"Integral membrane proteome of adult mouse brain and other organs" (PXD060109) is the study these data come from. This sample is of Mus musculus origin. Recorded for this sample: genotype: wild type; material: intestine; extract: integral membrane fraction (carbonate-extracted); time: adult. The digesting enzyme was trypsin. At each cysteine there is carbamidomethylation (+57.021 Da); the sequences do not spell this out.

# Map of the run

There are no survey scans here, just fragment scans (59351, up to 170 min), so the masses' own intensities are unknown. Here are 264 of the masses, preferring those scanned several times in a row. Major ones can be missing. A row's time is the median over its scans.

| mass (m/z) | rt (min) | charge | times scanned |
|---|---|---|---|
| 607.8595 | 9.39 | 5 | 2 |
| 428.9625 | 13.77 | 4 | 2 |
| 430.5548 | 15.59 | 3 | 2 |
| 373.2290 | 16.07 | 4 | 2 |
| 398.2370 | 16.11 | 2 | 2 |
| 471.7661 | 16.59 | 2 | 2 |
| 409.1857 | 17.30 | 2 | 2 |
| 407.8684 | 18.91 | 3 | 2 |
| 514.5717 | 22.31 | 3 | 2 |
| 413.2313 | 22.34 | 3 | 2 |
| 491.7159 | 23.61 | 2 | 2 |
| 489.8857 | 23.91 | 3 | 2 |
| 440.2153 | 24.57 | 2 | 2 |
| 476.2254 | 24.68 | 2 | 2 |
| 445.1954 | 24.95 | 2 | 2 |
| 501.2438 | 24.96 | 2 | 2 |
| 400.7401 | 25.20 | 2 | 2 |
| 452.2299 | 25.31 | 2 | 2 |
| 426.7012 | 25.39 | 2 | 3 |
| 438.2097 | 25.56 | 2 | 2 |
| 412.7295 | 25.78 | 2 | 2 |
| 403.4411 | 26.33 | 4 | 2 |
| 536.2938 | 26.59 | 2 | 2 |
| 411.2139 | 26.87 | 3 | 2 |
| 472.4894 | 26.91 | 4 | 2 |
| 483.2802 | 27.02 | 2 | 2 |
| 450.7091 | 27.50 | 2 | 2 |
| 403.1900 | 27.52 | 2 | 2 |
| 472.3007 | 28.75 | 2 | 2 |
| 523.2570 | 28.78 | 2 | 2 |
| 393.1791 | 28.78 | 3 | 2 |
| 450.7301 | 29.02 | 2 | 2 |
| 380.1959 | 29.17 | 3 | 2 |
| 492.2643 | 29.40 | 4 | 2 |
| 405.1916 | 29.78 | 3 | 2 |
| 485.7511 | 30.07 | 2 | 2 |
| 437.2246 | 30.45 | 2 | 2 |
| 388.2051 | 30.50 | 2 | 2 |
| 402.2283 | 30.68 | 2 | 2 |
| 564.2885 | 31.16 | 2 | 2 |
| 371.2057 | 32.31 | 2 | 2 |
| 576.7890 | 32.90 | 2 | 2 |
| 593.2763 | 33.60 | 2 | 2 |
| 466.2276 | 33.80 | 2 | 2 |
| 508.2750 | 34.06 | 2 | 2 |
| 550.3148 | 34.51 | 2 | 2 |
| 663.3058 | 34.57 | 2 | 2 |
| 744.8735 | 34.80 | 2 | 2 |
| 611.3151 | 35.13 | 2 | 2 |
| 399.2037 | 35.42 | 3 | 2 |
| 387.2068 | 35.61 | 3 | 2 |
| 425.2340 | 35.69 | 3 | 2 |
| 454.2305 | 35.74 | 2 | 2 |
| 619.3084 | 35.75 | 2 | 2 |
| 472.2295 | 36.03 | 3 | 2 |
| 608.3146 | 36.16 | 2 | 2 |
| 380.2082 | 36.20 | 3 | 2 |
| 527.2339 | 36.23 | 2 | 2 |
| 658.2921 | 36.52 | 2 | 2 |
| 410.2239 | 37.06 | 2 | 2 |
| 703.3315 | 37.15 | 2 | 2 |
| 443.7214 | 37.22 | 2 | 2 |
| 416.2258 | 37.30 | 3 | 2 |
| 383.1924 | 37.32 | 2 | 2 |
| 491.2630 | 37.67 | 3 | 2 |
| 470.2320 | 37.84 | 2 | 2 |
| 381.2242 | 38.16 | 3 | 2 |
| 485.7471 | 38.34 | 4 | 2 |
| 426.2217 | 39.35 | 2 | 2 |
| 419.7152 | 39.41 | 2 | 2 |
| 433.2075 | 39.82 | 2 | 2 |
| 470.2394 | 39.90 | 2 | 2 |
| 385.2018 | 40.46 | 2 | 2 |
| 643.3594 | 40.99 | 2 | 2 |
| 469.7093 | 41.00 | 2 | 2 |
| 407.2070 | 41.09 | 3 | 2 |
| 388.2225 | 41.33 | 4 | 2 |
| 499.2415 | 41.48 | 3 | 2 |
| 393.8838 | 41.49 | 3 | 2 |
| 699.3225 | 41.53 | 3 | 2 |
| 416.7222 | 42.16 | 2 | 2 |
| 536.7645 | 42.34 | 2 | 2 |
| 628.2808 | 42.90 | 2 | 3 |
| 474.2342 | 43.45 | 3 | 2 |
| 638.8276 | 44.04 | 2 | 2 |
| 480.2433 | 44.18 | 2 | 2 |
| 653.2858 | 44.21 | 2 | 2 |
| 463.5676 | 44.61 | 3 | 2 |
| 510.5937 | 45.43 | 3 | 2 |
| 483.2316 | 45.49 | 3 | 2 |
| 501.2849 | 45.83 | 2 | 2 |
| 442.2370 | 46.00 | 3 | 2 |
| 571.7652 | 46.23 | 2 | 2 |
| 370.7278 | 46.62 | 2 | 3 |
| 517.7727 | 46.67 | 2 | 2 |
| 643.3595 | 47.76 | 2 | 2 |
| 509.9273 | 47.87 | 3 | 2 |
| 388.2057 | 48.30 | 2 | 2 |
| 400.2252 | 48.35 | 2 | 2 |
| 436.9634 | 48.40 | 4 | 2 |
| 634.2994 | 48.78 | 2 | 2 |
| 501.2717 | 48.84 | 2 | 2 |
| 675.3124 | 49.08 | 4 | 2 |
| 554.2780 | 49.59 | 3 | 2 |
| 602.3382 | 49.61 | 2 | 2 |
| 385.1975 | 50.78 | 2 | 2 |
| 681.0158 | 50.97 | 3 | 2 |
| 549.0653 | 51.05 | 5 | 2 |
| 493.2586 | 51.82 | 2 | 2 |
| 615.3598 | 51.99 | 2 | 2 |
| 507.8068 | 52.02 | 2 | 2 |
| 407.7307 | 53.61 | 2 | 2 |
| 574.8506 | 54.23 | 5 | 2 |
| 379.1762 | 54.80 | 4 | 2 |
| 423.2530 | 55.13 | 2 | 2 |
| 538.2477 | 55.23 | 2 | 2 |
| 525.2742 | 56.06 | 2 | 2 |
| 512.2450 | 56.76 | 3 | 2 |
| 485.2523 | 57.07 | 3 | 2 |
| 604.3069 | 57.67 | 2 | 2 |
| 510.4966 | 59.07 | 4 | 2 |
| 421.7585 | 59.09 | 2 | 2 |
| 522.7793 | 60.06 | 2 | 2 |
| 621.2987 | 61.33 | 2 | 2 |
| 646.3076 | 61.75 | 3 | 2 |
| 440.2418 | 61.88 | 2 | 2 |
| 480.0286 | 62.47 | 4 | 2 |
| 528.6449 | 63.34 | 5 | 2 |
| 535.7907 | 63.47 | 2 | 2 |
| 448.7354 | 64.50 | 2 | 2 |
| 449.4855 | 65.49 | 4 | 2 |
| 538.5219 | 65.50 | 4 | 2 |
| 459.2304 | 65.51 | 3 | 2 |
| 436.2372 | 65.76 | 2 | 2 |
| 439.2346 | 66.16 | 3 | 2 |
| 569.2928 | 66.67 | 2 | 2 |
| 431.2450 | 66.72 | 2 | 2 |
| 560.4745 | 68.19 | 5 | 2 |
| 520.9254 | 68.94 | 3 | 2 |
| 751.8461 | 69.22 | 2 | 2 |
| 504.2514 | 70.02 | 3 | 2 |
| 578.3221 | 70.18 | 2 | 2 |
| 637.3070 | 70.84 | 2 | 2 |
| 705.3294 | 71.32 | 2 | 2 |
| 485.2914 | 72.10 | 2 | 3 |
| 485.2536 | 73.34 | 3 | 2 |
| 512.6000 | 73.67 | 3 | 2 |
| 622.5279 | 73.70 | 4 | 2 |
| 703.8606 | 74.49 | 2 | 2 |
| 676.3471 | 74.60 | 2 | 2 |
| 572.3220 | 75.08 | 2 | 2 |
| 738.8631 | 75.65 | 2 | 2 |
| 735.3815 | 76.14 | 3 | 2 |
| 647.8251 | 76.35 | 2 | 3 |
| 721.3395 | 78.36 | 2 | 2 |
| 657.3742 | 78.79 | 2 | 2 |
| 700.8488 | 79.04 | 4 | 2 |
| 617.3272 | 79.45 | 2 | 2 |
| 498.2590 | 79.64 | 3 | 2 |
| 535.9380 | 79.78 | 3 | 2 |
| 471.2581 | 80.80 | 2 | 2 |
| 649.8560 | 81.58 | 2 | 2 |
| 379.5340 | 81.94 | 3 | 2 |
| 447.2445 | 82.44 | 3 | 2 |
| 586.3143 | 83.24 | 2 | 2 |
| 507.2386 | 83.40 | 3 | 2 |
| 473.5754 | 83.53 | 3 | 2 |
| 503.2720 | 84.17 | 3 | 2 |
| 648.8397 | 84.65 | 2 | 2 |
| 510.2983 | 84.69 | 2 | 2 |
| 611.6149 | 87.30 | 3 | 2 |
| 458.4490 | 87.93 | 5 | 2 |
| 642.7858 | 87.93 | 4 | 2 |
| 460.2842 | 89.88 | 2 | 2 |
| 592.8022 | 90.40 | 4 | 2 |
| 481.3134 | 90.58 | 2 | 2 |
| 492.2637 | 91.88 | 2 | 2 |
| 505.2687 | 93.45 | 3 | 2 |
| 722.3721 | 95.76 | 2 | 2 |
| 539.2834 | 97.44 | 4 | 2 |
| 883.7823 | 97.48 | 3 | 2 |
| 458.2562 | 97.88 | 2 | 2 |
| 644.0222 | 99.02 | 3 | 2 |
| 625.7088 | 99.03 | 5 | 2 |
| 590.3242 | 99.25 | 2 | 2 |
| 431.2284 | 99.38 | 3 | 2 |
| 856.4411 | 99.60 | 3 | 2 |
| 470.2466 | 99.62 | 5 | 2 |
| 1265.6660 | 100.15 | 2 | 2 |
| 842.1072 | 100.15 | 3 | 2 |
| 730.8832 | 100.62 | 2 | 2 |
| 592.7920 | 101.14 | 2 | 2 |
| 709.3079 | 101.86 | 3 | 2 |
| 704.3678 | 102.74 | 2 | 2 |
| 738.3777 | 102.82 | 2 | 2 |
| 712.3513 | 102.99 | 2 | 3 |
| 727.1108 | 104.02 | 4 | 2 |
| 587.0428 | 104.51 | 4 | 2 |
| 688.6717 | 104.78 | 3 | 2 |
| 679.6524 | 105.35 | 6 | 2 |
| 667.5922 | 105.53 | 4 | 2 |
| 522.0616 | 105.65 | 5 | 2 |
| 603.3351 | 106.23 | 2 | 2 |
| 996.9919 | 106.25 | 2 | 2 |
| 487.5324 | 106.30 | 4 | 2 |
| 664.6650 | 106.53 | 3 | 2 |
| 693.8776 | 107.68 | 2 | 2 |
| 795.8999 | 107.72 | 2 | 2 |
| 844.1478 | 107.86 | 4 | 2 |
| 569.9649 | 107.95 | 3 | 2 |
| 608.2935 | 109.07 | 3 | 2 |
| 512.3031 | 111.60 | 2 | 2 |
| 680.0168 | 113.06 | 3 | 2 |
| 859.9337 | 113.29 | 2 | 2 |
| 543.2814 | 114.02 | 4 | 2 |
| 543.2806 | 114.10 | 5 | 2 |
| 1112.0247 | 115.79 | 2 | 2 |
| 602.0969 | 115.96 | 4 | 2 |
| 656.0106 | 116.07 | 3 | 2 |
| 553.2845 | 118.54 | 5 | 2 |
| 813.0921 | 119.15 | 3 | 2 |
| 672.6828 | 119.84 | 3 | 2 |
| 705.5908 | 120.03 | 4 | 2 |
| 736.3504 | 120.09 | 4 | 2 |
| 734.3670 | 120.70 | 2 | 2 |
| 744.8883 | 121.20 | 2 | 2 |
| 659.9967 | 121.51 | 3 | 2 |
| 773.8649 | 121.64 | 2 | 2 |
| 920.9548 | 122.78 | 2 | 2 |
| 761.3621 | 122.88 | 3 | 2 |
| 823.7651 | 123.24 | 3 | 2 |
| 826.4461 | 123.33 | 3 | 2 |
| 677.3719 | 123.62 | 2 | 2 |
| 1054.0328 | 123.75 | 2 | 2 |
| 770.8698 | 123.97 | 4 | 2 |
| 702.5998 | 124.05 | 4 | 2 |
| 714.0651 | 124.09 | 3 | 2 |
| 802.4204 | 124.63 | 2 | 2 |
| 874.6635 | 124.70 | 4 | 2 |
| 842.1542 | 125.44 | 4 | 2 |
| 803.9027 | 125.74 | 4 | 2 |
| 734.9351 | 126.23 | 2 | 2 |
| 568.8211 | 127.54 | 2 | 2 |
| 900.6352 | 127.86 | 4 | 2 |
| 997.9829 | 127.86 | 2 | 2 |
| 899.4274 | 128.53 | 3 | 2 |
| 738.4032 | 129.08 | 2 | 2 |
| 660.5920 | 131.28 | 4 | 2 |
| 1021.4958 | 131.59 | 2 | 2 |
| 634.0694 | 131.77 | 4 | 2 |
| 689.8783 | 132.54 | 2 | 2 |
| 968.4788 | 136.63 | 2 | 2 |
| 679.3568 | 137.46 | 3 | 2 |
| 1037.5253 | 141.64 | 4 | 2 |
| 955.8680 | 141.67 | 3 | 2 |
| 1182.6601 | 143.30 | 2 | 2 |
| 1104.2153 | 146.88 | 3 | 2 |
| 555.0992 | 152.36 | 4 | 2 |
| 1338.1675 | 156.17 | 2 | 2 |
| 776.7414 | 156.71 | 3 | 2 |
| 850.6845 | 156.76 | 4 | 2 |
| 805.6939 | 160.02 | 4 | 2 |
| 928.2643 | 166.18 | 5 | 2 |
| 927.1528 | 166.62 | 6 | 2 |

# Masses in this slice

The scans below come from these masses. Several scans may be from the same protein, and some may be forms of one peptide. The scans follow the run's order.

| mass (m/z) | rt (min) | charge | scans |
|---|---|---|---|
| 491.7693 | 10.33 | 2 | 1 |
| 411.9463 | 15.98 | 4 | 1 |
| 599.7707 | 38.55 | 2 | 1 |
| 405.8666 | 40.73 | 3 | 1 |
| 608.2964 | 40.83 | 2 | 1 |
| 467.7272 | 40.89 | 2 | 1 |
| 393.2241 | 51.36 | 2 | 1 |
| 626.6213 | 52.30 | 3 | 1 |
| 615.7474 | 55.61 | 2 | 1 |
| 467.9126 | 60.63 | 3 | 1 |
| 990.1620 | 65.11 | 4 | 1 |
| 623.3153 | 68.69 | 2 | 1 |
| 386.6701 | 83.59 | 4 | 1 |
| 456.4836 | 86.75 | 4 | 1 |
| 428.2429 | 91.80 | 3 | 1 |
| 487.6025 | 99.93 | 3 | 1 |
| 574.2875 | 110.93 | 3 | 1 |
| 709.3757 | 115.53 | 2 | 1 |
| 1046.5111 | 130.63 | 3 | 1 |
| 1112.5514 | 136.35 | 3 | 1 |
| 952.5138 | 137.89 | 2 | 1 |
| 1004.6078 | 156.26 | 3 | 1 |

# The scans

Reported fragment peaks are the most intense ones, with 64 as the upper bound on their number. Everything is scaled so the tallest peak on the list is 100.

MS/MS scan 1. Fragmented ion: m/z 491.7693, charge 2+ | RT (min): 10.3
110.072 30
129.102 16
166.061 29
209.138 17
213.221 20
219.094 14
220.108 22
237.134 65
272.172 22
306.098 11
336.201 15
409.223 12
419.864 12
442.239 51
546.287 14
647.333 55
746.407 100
Peptide call: VHVTHHPR
Confidence: 0.99
From: Histocompatibility 2, T region locus 5 (H2-T5, G3UXE9)
Ions assigned:
110.072 imm(H)
209.138 a2
237.134 b2
272.172 y2
336.201 b3
409.223 y3
442.239 y7(2+)
546.287 y4
647.333 y5
746.407 y6

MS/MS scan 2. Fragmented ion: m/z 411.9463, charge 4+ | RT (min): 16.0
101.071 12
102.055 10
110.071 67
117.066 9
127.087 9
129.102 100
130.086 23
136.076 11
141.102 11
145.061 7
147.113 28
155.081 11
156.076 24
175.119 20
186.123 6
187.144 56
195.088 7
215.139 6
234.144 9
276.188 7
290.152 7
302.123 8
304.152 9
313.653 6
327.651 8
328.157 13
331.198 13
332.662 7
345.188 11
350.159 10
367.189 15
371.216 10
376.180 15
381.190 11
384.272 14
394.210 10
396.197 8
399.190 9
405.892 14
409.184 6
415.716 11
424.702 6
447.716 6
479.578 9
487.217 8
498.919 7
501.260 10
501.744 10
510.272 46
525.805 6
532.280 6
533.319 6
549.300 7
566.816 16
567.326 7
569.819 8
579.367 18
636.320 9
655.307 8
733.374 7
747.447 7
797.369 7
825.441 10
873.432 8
Peptide call: SGSHREPPPGPHSM[Oxidation]R
Confidence: 0.99
From: Histocompatibility 2, T region locus 5 (H2-T5, G3UXE9)
Ions assigned:
102.055 imm(E)
110.071 imm(H)
117.066 a2
145.061 b2
175.119 y1
327.651 b6(2+)
345.188 y3-64
367.189 y7-64(2+)
376.180 b7(2+)
399.190 y7(2+)
409.184 y3
415.716 y8-64(2+)
424.702 b8(2+)
447.716 y8(2+)
501.744 b10(2+)
636.320 y6-64
733.374 y7-64
797.369 y7

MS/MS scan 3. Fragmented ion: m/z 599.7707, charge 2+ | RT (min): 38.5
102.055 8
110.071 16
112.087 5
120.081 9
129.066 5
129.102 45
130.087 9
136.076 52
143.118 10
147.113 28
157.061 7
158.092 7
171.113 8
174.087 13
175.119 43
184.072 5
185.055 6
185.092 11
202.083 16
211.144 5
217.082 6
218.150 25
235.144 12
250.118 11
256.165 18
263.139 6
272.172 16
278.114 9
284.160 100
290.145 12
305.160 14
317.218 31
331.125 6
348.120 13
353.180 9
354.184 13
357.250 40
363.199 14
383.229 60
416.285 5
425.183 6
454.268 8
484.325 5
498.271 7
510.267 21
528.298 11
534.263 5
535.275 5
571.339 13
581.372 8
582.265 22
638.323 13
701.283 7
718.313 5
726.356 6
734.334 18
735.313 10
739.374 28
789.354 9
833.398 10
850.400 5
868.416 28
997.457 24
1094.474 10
Peptide call: NSEETQFSTR
Confidence: 0.99
From: Cell growth regulator with RING finger domain protein 1 (Cgrrf1, Q8BMJ7)
Ions assigned:
102.055 imm(E)
112.087 imm(R-17)
120.081 imm(F)
158.092 y1-17
174.087 a2
175.119 y1
184.072 b2-18
185.055 b2-17
202.083 b2
331.125 b3
363.199 y3
510.267 y4
638.323 y5
739.374 y6
850.400 y7-18
868.416 y7
997.457 y8

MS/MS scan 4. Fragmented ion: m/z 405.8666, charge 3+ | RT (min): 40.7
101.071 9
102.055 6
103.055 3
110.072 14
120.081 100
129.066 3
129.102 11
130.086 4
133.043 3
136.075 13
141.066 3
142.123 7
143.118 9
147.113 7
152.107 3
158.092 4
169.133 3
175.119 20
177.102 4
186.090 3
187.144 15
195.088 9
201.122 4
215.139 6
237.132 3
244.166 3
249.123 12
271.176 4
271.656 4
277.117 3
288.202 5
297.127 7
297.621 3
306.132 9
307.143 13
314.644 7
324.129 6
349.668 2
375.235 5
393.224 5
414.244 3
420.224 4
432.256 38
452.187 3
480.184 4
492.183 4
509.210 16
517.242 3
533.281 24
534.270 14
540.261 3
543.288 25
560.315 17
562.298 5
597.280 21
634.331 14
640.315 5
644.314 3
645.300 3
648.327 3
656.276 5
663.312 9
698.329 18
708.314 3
Peptide call: GHEQGFQGSLR
Confidence: 0.99
From: Histocompatibility 2, T region locus 5 (H2-T5, G3UXE9)
Ions assigned:
101.071 imm(Q)
102.055 imm(E)
110.072 imm(H)
120.081 imm(F)
158.092 y1-17
175.119 y1
195.088 b2
201.122 int SL
271.176 y2-17
271.656 y5-18(2+)
288.202 y2
324.129 b3
375.235 y3
414.244 y4-18
432.256 y4
452.187 b4
492.183 b5-17
509.210 b5
543.288 y5-17
560.315 y5
656.276 b6

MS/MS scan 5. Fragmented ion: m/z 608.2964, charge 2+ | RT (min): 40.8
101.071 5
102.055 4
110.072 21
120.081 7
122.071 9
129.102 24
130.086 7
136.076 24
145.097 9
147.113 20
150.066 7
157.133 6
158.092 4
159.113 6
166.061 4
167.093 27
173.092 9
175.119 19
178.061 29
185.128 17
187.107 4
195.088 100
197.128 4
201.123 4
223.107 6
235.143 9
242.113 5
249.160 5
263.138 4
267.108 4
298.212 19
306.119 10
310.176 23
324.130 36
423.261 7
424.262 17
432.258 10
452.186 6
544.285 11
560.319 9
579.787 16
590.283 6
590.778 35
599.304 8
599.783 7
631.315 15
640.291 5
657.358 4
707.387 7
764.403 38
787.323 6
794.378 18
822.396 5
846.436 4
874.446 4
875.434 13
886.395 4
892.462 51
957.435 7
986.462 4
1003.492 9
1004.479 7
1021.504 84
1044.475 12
The same neutral mass as scan 4, at another charge and at about the same time. The peaks in common include that scan's b2, b3, b4, y1, y4 and y5.
Peptide call: GHEQGFQGSLR
Confidence: 0.99
From: Histocompatibility 2, T region locus 5 (H2-T5, G3UXE9)
Ions assigned:
101.071 imm(Q)
102.055 imm(E)
110.072 imm(H)
120.081 imm(F)
158.092 y1-17
167.093 a2
175.119 y1
195.088 b2
201.123 int SL
267.108 int HE
306.119 b3-18
324.130 b3
432.258 y4
452.186 b4
560.319 y5
579.787 y10(2+)
599.783 precursor-17(2+)
707.387 y6
764.403 y7
874.446 y8-18
875.434 y8-17
892.462 y8
1003.492 y9-18
1004.479 y9-17
1021.504 y9
Looks chimeric with: TASYYSPSGQR (2+, m/z 608.78): b2 173.092, y5 544.285, y6 631.315, y7 794.378, y9 1044.475

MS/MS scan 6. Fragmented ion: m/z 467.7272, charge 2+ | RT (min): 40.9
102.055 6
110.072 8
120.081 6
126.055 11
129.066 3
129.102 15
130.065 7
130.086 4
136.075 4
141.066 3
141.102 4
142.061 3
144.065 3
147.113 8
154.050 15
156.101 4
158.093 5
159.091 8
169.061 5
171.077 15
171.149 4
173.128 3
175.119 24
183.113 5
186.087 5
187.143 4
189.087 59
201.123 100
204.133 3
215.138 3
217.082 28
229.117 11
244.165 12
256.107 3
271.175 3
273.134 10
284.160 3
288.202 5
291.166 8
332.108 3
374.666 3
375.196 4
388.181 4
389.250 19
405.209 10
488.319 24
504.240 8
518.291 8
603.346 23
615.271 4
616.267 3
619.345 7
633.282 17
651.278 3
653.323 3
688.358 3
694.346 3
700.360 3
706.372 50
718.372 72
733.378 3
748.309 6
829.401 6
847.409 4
Peptide call: SEDDVTLR
Confidence: 0.99
From: Histocompatibility 2, T region locus 5 (H2-T5, G3UXE9)
Ions assigned:
102.055 imm(E)
158.093 y1-17
175.119 y1
189.087 a2
217.082 b2
271.175 y2-17
288.202 y2
332.108 b3
389.250 y3
488.319 y4
603.346 y5
700.360 y6-18
718.372 y6
829.401 y7-18
847.409 y7
Looks chimeric with: DISTLNSGK (2+, m/z 467.75): y1 147.113, y2 204.133, b2 229.117, y3 291.166, y4 405.209, y5 518.291, y7 706.372

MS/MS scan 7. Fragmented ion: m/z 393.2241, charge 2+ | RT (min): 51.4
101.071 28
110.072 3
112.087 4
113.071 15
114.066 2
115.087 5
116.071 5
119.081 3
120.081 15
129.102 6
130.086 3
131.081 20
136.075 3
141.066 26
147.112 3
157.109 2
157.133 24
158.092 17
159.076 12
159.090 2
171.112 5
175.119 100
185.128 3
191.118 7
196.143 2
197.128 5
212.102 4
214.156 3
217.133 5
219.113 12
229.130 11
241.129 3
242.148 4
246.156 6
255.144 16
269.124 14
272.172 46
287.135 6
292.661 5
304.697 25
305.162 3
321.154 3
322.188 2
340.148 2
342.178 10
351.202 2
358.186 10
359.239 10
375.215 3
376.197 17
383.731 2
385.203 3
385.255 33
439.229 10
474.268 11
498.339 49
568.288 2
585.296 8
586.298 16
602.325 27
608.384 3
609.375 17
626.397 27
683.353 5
Peptide call: no reliable match

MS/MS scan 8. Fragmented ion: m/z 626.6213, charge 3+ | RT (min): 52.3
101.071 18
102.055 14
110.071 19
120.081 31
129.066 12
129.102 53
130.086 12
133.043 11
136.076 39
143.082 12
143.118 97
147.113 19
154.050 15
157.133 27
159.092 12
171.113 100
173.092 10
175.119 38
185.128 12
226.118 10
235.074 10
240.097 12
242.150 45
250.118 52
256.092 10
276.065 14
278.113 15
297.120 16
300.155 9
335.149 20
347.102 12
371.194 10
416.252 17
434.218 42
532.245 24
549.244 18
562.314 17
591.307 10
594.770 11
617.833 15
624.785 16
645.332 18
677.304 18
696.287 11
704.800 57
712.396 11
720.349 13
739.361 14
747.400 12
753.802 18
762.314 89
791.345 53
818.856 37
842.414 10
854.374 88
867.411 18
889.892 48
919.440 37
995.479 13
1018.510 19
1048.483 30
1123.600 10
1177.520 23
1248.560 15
Peptide call: VAALDCAEEKNQDVCR
Confidence: 0.99
From: Sulfhydryl oxidase 2 (Qsox2, Q3TMX7)
Ions assigned:
101.071 imm(Q)
102.055 imm(E)
133.043 imm(C(cam))
143.082 int AA
143.118 a2
157.133 int AL-28
171.113 b2
175.119 y1
185.128 int AL
242.150 b3
276.065 int DC
300.155 int ALD
335.149 y2
347.102 int DCA
371.194 int AALD
434.218 y3
549.244 y4
624.785 y10(2+)
677.304 y5
696.287 y11-17(2+)
704.800 y11(2+)
753.802 y12-17(2+)
762.314 y12(2+)
791.345 y6
818.856 y13(2+)
854.374 y14(2+)
889.892 y15(2+)
919.440 y7
1048.483 y8
1177.520 y9
1248.560 y10

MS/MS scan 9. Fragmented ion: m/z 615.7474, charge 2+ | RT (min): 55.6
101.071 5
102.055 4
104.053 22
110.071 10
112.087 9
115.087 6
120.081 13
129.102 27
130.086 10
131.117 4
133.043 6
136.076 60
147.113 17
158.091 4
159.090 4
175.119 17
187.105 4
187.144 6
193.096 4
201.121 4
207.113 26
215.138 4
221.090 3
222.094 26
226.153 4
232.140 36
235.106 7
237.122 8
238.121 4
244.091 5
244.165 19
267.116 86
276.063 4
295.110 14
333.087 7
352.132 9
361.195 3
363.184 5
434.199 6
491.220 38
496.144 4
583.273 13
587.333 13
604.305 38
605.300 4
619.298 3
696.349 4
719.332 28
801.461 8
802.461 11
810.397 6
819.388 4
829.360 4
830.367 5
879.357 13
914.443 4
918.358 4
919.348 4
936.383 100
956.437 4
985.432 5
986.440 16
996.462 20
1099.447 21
Peptide call: MYGCDLGSDGR
Confidence: 0.99
From: Histocompatibility 2, T region locus 5 (H2-T5, G3UXE9)
Ions assigned:
104.053 imm(M)
112.087 imm(R-17)
133.043 imm(C(cam))
136.076 imm(Y)
158.091 y1-17
175.119 y1
193.096 int YG-28
221.090 int YG
232.140 y2
267.116 a2
276.063 int CD
295.110 b2
333.087 int GCD
352.132 b3
434.199 y4
491.220 y5
604.305 y6
719.332 y7
879.357 y8
936.383 y9
1099.447 y10

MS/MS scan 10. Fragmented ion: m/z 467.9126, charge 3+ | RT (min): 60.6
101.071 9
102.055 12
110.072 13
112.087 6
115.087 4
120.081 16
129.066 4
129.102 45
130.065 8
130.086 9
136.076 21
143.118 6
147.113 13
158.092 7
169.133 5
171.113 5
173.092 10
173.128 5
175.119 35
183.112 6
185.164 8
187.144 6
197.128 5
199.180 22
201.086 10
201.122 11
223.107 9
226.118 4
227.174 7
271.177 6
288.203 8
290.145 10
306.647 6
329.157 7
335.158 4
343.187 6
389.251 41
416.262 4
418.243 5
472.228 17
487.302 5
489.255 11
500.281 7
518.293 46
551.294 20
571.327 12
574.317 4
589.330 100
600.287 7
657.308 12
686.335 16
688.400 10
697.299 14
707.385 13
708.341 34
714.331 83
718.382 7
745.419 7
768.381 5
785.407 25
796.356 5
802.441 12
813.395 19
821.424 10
Peptide call: RWEQGGVAETLR
Confidence: 0.99
From: Histocompatibility 2, T region locus 5 (H2-T5, G3UXE9)
Ions assigned:
101.071 imm(Q)
102.055 imm(E)
112.087 imm(R-17)
143.118 int VA-28
158.092 y1-17
171.113 int VA
173.092 int AE-28
175.119 y1
201.086 int AE
271.177 y2-17
288.203 y2
329.157 b5(2+)
343.187 b2
389.251 y3
472.228 b3
500.281 y4-18
518.293 y4
589.330 y5
600.287 b4
657.308 b5
686.335 a6
688.400 y6
697.299 b6-17
714.331 b6
745.419 y7
785.407 y8-17
802.441 y8
813.395 b7

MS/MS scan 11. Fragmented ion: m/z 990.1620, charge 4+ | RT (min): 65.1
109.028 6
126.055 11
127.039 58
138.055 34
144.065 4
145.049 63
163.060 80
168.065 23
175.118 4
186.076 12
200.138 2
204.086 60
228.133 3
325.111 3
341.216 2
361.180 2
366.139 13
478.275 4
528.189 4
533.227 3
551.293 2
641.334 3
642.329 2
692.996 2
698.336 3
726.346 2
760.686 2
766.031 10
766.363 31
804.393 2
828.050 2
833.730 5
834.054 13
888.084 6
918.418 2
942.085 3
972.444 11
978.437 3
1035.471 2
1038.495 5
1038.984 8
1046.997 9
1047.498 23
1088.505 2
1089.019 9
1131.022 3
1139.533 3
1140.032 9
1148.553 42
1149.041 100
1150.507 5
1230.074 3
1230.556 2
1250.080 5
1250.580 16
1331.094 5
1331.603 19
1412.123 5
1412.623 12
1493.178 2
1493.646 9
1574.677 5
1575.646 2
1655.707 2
Peptide call: NLLHYYN[Glycan:HexNAc2Hex9]QSAGGSHTFQR
Confidence: 0.90
From: Histocompatibility 2, T region locus 5 (H2-T5, G3UXE9)
Ions assigned:
138.055 HexNAc fragment oxonium
144.065 HexNAc fragment oxonium
168.065 HexNAc-2H2O oxonium
175.118 y1
186.076 HexNAc-H2O oxonium
200.138 a2
204.086 HexNAc oxonium
228.133 b2
341.216 b3
366.139 HexHexNAc oxonium
478.275 b4
528.189 Hex2HexNAc oxonium
551.293 y4
641.334 b5
698.336 Y0(3+)
766.031 Y1(3+)
804.393 b6
833.730 Y2(3+)
1046.997 Y0(2+)
1047.498 y10
1148.553 Y1(2+)
1250.080 Y2(2+)
1331.094 Y3(2+)
1412.123 Y4(2+)
1412.623 Y4(2+)+i
1493.178 Y5(2+)

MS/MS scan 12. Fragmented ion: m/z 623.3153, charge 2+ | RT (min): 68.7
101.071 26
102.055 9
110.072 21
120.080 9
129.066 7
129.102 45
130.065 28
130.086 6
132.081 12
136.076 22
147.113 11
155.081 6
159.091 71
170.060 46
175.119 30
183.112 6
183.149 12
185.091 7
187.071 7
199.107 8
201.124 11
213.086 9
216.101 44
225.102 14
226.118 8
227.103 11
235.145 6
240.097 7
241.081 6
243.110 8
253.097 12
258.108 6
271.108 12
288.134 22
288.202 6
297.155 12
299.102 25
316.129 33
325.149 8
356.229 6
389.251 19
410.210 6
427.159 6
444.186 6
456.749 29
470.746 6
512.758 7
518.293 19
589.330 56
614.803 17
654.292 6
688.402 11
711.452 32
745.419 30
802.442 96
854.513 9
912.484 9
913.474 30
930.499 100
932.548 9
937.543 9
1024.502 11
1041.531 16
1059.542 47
Against scan 10, the neutral mass is about 156.10 Da lighter. The peaks in common include scan 10's y1, y2, y3, y4, y5, y6, y7 and y8. Moved by the same mass: that scan's b3 to 316.129 (b2 here), b4 to 444.186 (b3 here).
Peptide call: WEQGGVAETLR
Confidence: 0.99
From: Histocompatibility 2, T region locus 5 (H2-T5, G3UXE9)
Ions assigned:
101.071 imm(Q)
102.055 imm(E)
159.091 imm(W)
175.119 y1
240.097 int EQ-18
243.110 int QGG
258.108 int EQ
288.134 a2
288.202 y2
316.129 b2
389.251 y3
427.159 b3-17
444.186 b3
456.749 y9-18(2+)
518.293 y4
589.330 y5
614.803 precursor-17(2+)
688.402 y6
745.419 y7
802.442 y8
912.484 y9-18
913.474 y9-17
930.499 y9
1041.531 y10-18
1059.542 y10

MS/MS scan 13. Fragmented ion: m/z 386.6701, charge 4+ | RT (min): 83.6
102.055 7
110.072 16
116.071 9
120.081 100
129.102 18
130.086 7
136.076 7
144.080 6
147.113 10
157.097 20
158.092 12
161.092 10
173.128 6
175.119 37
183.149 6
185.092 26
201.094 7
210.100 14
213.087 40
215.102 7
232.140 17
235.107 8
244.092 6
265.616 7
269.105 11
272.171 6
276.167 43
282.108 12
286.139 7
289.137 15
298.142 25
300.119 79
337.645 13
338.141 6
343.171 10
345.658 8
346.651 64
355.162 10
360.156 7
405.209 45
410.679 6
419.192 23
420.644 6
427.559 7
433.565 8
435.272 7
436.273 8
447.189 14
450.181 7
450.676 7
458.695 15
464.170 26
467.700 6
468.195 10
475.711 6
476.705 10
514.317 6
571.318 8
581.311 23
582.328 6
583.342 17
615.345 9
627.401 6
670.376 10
Peptide call: SPDCTHDN[Deamidated]PLETR at M+1
Confidence: 0.60
Other candidates: SPDCTHDNPLETR at M+2 0.30
The extra dalton could be deamidation or an isotope peak.
From: Sodium/potassium-transporting ATPase subunit alpha-3 (Atp1a3, Q6PIC6)
Ions assigned (top candidate):
102.055 imm(E)
110.072 imm(H)
157.097 a2
158.092 y1-17
175.119 y1
185.092 b2
276.167 y2
282.108 b3-18
300.119 b3
405.209 y3
615.345 y5

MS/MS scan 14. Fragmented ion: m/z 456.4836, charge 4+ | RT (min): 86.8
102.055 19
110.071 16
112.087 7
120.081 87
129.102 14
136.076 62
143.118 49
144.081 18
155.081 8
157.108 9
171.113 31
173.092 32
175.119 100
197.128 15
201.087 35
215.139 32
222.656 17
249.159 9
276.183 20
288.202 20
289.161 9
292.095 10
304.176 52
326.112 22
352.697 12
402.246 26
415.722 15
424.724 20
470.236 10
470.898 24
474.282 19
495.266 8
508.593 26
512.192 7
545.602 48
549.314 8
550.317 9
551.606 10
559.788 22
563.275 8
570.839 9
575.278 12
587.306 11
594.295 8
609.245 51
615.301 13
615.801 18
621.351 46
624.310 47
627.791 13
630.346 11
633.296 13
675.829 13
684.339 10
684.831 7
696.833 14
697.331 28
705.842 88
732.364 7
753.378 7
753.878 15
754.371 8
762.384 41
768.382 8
Peptide call: VAELYEEEMRELRR
Confidence: 0.98
From: Desmin (Des, P31001)
Ions assigned:
102.055 imm(E)
112.087 imm(R-17)
136.076 imm(Y)
143.118 a2
157.108 y1-18
171.113 b2
173.092 int AE-28
175.119 y1
201.087 int AE
222.656 y3(2+)
470.898 y10(3+)
495.266 y7(2+)
508.593 y11(3+)
551.606 y12(3+)
559.788 y8(2+)
615.301 y9-18(2+)
615.801 y9-17(2+)
624.310 y9(2+)
696.833 y10-18(2+)
697.331 y10-17(2+)
705.842 y10(2+)
753.378 y11-18(2+)
753.878 y11-17(2+)
762.384 y11(2+)

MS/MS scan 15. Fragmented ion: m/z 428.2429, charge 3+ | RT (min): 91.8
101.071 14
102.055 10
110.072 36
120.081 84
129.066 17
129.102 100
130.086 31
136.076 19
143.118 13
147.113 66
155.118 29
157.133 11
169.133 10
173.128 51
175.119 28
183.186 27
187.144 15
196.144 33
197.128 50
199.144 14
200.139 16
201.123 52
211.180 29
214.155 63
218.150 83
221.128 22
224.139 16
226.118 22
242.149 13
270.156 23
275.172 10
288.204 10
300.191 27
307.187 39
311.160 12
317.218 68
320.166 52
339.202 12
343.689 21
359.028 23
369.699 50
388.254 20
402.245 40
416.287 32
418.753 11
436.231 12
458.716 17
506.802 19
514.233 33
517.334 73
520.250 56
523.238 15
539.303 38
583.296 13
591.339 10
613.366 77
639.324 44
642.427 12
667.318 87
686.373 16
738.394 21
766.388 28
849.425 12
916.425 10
Peptide call: TFRDFVTVVAK
Confidence: 0.99
From: Sulfhydryl oxidase 2 (Qsox2, Q3TMX7)
Ions assigned:
120.081 imm(F)
129.102 y1-18
130.086 y1-17
147.113 y1
200.139 y2-18
201.123 y2-17
218.150 y2
221.128 a2
300.191 y3-17
317.218 y3
416.287 y4
517.334 y5
520.250 b4
591.339 y10(2+)
639.324 a5
667.318 b5
738.394 a6
766.388 b6
849.425 b7-18

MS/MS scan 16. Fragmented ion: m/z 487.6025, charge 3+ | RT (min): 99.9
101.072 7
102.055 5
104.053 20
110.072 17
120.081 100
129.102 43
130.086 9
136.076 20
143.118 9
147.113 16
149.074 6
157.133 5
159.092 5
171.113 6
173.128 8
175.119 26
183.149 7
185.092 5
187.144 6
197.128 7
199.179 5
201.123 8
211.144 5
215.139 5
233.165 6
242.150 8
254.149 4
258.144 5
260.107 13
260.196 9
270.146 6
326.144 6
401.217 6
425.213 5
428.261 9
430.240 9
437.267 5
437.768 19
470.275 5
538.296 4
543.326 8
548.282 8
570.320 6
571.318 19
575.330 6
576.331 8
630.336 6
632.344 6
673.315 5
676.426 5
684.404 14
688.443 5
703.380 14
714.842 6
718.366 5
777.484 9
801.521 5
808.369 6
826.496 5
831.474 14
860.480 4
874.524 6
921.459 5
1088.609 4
Peptide call: MQISGIFLTSHVK
Confidence: 0.99
From: Sulfhydryl oxidase 2 (Qsox2, Q3TMX7)
Ions assigned:
101.072 imm(Q)
104.053 imm(M)
110.072 imm(H)
120.081 imm(F)
129.102 y1-18
130.086 y1-17
147.113 y1
258.144 int ISG
260.107 b2
326.144 int TSH
425.213 int TSHV
470.275 y4
571.318 y5
630.336 b6
684.404 y6
831.474 y7
1088.609 y10

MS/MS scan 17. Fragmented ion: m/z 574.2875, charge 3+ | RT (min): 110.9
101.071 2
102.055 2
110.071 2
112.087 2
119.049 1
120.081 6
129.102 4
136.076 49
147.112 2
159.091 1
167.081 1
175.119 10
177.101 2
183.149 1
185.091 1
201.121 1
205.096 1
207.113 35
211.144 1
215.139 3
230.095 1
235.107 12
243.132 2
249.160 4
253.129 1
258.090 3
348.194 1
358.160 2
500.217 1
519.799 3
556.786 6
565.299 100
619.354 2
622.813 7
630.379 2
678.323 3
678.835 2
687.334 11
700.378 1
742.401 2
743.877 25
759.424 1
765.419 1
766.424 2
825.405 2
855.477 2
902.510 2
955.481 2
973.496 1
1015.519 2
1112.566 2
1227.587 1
Peptide call: AYLEDPCLEWLRR
Confidence: 0.99
From: Histocompatibility 2, T region locus 5 (H2-T5, G3UXE9)
Ions assigned:
102.055 imm(E)
112.087 imm(R-17)
136.076 imm(Y)
159.091 imm(W)
175.119 y1
207.113 a2
215.139 int LE-28
230.095 int PC-28
235.107 b2
243.132 int LE
258.090 int PC
348.194 b3
358.160 int LED
500.217 int PCLE
556.786 y8-17(2+)
565.299 y8(2+)
622.813 y9(2+)
630.379 y4
678.323 y10-18(2+)
687.334 y10(2+)
742.401 y5-17
743.877 y11(2+)
759.424 y5
825.405 y12(2+)
855.477 y6-17
1015.519 y7-17
1112.566 y8-17
1227.587 y9-17

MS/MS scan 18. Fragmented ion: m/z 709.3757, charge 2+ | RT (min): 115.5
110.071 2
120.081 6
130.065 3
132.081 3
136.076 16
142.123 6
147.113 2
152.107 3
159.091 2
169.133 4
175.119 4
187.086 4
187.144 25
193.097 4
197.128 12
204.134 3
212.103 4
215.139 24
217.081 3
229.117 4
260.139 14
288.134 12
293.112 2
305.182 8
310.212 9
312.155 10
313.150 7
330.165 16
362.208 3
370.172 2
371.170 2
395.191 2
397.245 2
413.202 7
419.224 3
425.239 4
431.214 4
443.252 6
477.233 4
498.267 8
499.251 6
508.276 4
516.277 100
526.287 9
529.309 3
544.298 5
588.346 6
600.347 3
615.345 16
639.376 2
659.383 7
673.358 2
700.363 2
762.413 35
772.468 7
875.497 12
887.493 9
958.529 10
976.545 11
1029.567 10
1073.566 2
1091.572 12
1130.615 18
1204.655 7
Peptide call: TWTAADLAAQITR
Confidence: 0.99
From: Histocompatibility 2, T region locus 5 (H2-T5, G3UXE9)
Ions assigned:
159.091 imm(W)
175.119 y1
260.139 a2
288.134 b2
371.170 b3-18
588.346 y5
659.383 y6
700.363 precursor-18(2+)
772.468 y7
887.493 y8
958.529 y9
1029.567 y10
1130.615 y11
Looks chimeric with: LTLDTIFVPNTGK (2+, m/z 709.90): y1 147.113, y2 204.134, b2 215.139, y3 305.182, y4 419.224, b4 443.252, y5 516.277, b5 544.298, y6 615.345, y7 762.413, y8 875.497, y9 976.545, y10 1091.572, y11 1204.655

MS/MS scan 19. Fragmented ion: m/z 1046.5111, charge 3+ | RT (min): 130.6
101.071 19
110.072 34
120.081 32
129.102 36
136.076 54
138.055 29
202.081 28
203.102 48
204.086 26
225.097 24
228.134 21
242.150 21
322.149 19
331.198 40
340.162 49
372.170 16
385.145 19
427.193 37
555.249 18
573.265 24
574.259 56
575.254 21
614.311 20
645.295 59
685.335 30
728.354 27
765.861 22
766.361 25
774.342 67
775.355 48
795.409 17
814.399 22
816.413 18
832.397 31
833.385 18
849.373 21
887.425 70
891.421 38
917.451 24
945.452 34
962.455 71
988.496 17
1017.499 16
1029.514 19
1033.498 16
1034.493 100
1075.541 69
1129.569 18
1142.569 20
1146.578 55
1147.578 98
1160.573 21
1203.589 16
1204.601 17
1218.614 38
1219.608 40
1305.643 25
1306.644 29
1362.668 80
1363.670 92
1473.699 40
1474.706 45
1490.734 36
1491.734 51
Peptide call: IGGKEENYALAGGSNSVQGSALFLEAFSHPS
Confidence: 0.99
From: Histocompatibility 2, T region locus 5 (H2-T5, G3UXE9)
Ions assigned:
101.071 imm(Q)
110.072 imm(H)
120.081 imm(F)
136.076 imm(Y)
202.081 int SN
203.102 y2
225.097 int SH
228.134 b3
242.150 int LAG
322.149 y3-18
340.162 y3
427.193 y4
574.259 y5
614.311 b6
645.295 y6
728.354 b7
765.861 b16-18(2+)
766.361 b16-17(2+)
774.342 y7
887.425 y8
891.421 b8
962.455 b9
1034.493 y9
1075.541 b10
1146.578 b11
1147.578 y10
1203.589 b12
1204.601 b12+i
1218.614 y11
1219.608 y11+i
1305.643 y12
1306.644 y12+i
1362.668 y13
1363.670 y13+i
1473.699 y14-17
1474.706 y14-17+i
1490.734 y14
1491.734 y14+i

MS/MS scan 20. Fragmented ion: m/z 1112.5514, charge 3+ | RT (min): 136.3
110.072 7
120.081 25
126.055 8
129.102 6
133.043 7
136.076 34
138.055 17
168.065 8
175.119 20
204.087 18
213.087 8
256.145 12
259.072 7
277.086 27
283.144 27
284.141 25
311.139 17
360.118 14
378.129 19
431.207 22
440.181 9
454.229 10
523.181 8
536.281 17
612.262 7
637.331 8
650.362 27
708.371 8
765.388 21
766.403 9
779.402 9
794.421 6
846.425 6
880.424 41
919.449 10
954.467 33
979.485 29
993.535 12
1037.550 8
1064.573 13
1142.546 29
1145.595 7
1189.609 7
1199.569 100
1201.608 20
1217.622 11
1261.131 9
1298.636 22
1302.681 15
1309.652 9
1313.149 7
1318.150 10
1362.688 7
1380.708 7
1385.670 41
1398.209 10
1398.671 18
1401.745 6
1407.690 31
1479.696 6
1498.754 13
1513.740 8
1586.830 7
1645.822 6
Peptide call: YFETAVSRPGLGEPWFISVGYVDDTQFVR
Confidence: 0.99
From: Histocompatibility 2, T region locus 5 (H2-T5, G3UXE9)
Ions assigned:
120.081 imm(F)
136.076 imm(Y)
175.119 y1
256.145 int PW-28
283.144 a2
284.141 int PW
311.139 b2
431.207 int PWF
440.181 b3
454.229 int PGLGE
612.262 b5
650.362 y5
765.388 y6
919.449 b16(2+)
954.467 b8
979.485 y8
1142.546 y9
1199.569 y10
1261.131 y22-17(2+)
1298.636 y11
1313.149 y23(2+)
1362.688 y24(2+)
1385.670 y12
1398.209 y25(2+)
1407.690 b13
1498.754 y13
1645.822 y14
Looks chimeric with: M[Oxidation]ETYCNSGSTDTSSVINAVTHALTAATPYTR (3+, m/z 1112.51): b2 277.086, y4 536.281, y5 637.331, y6 708.371, y7 779.402, y9 993.535, y10 1064.573, y12 1302.681, y13 1401.745, y15 1586.830

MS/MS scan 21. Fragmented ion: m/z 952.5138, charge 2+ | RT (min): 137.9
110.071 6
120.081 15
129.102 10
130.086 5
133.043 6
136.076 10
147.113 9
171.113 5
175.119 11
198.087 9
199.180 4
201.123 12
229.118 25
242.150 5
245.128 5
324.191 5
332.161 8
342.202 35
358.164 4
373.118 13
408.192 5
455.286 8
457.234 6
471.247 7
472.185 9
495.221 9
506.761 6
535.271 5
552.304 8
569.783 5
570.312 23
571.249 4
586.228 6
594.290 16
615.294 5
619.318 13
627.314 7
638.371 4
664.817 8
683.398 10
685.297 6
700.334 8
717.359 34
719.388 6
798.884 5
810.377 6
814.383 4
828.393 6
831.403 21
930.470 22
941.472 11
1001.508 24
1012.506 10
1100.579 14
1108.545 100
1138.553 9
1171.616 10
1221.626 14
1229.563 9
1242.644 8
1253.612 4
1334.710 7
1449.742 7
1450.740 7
Peptide call: EVILDLIPYENIMVSR
Confidence: 0.99
From: Sulfhydryl oxidase 2 (Qsox2, Q3TMX7)
Ions assigned:
136.076 imm(Y)
175.119 y1
201.123 a2
229.118 b2
324.191 b3-18
342.202 b3
455.286 b4
552.304 b5-18
570.312 b5
683.398 b6
719.388 y6
831.403 y7-17
1108.545 y9
1221.626 y10
1334.710 y11
1449.742 y12
1450.740 y12+i
Looks chimeric with: SPFYVSFLAGCVAGSAAAVAVNPCDVVK (3+, m/z 952.81): y1 147.113, b3 332.161, b4 495.221, b5 594.290, y6 717.359, b7 828.393, y8 930.470, b8 941.472, y9 1001.508, y10 1100.579, y11 1171.616, b11 1229.563, y12 1242.644

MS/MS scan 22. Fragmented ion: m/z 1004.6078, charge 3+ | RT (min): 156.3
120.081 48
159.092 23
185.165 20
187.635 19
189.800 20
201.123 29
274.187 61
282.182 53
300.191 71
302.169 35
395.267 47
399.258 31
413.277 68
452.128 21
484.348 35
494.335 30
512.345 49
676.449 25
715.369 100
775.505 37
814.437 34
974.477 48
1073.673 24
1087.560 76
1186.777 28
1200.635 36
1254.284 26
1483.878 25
Peptide call: LVSLVPPLLLAAVGLAGLLLLCVPTQDVR at M+1
Confidence: 0.90
From: Ectonucleoside triphosphate diphosphohydrolase 2 (Entpd2, O55026)
Ions assigned:
185.165 a2
201.123 int SL
274.187 y2
282.182 b3-18
300.191 b3
395.267 b4-18
399.258 int VSLV
413.277 b4
484.348 a5
494.335 b5-18
512.345 b5
715.369 y6
814.437 y7
974.477 y8
1087.560 y9
1200.635 y10

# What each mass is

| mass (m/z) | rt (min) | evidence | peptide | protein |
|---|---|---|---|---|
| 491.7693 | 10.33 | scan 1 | VHVTHHPR | H2-T5 |
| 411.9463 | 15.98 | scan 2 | SGSHREPPPGPHSM[Oxidation]R | H2-T5 |
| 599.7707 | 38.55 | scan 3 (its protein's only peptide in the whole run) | NSEETQFSTR | Cgrrf1 (rests on one peptide) |
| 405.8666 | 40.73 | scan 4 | GHEQGFQGSLR | H2-T5 |
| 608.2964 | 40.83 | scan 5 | GHEQGFQGSLR | H2-T5 |
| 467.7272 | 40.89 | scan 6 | SEDDVTLR | H2-T5 |
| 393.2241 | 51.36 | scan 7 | not assigned | - |
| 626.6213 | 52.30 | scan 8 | VAALDCAEEKNQDVCR | Qsox2 |
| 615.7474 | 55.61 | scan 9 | MYGCDLGSDGR | H2-T5 |
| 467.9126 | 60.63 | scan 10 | RWEQGGVAETLR | H2-T5 |
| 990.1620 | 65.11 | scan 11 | NLLHYYN[Glycan:HexNAc2Hex9]QSAGGSHTFQR | H2-T5 |
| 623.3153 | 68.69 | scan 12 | WEQGGVAETLR | H2-T5 |
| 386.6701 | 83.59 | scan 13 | SPDCTHDN[Deamidated]PLETR at M+1 (uncertain) | Atp1a3 |
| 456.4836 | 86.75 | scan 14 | VAELYEEEMRELRR | Des |
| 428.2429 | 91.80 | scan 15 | TFRDFVTVVAK | Qsox2 |
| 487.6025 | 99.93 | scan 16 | MQISGIFLTSHVK | Qsox2 |
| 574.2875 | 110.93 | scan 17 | AYLEDPCLEWLRR | H2-T5 |
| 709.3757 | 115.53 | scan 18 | TWTAADLAAQITR | H2-T5 |
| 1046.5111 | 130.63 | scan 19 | IGGKEENYALAGGSNSVQGSALFLEAFSHPS | H2-T5 |
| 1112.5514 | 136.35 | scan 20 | YFETAVSRPGLGEPWFISVGYVDDTQFVR | H2-T5 |
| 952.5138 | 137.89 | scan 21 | EVILDLIPYENIMVSR | Qsox2 |
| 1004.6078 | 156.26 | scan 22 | LVSLVPPLLLAAVGLAGLLLLCVPTQDVR at M+1 | Entpd2 |

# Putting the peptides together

- Scans 1, 2, 4, 5, 6, 9, 10, 11, 12, 17, 18, 19 and 20: 12 peptides of Histocompatibility 2, T region locus 5 (H2-T5, G3UXE9). These scans cover residues 30-44, 60-88, 122-161, 185-197, 199-223, 240-255 and 366-396 of its 396 residues.
- Scans 8, 15, 16 and 21: 4 peptides of Sulfhydryl oxidase 2 (Qsox2, Q3TMX7). These scans cover residues 111-126, 219-234, 346-356 and 396-408 of its 692 residues.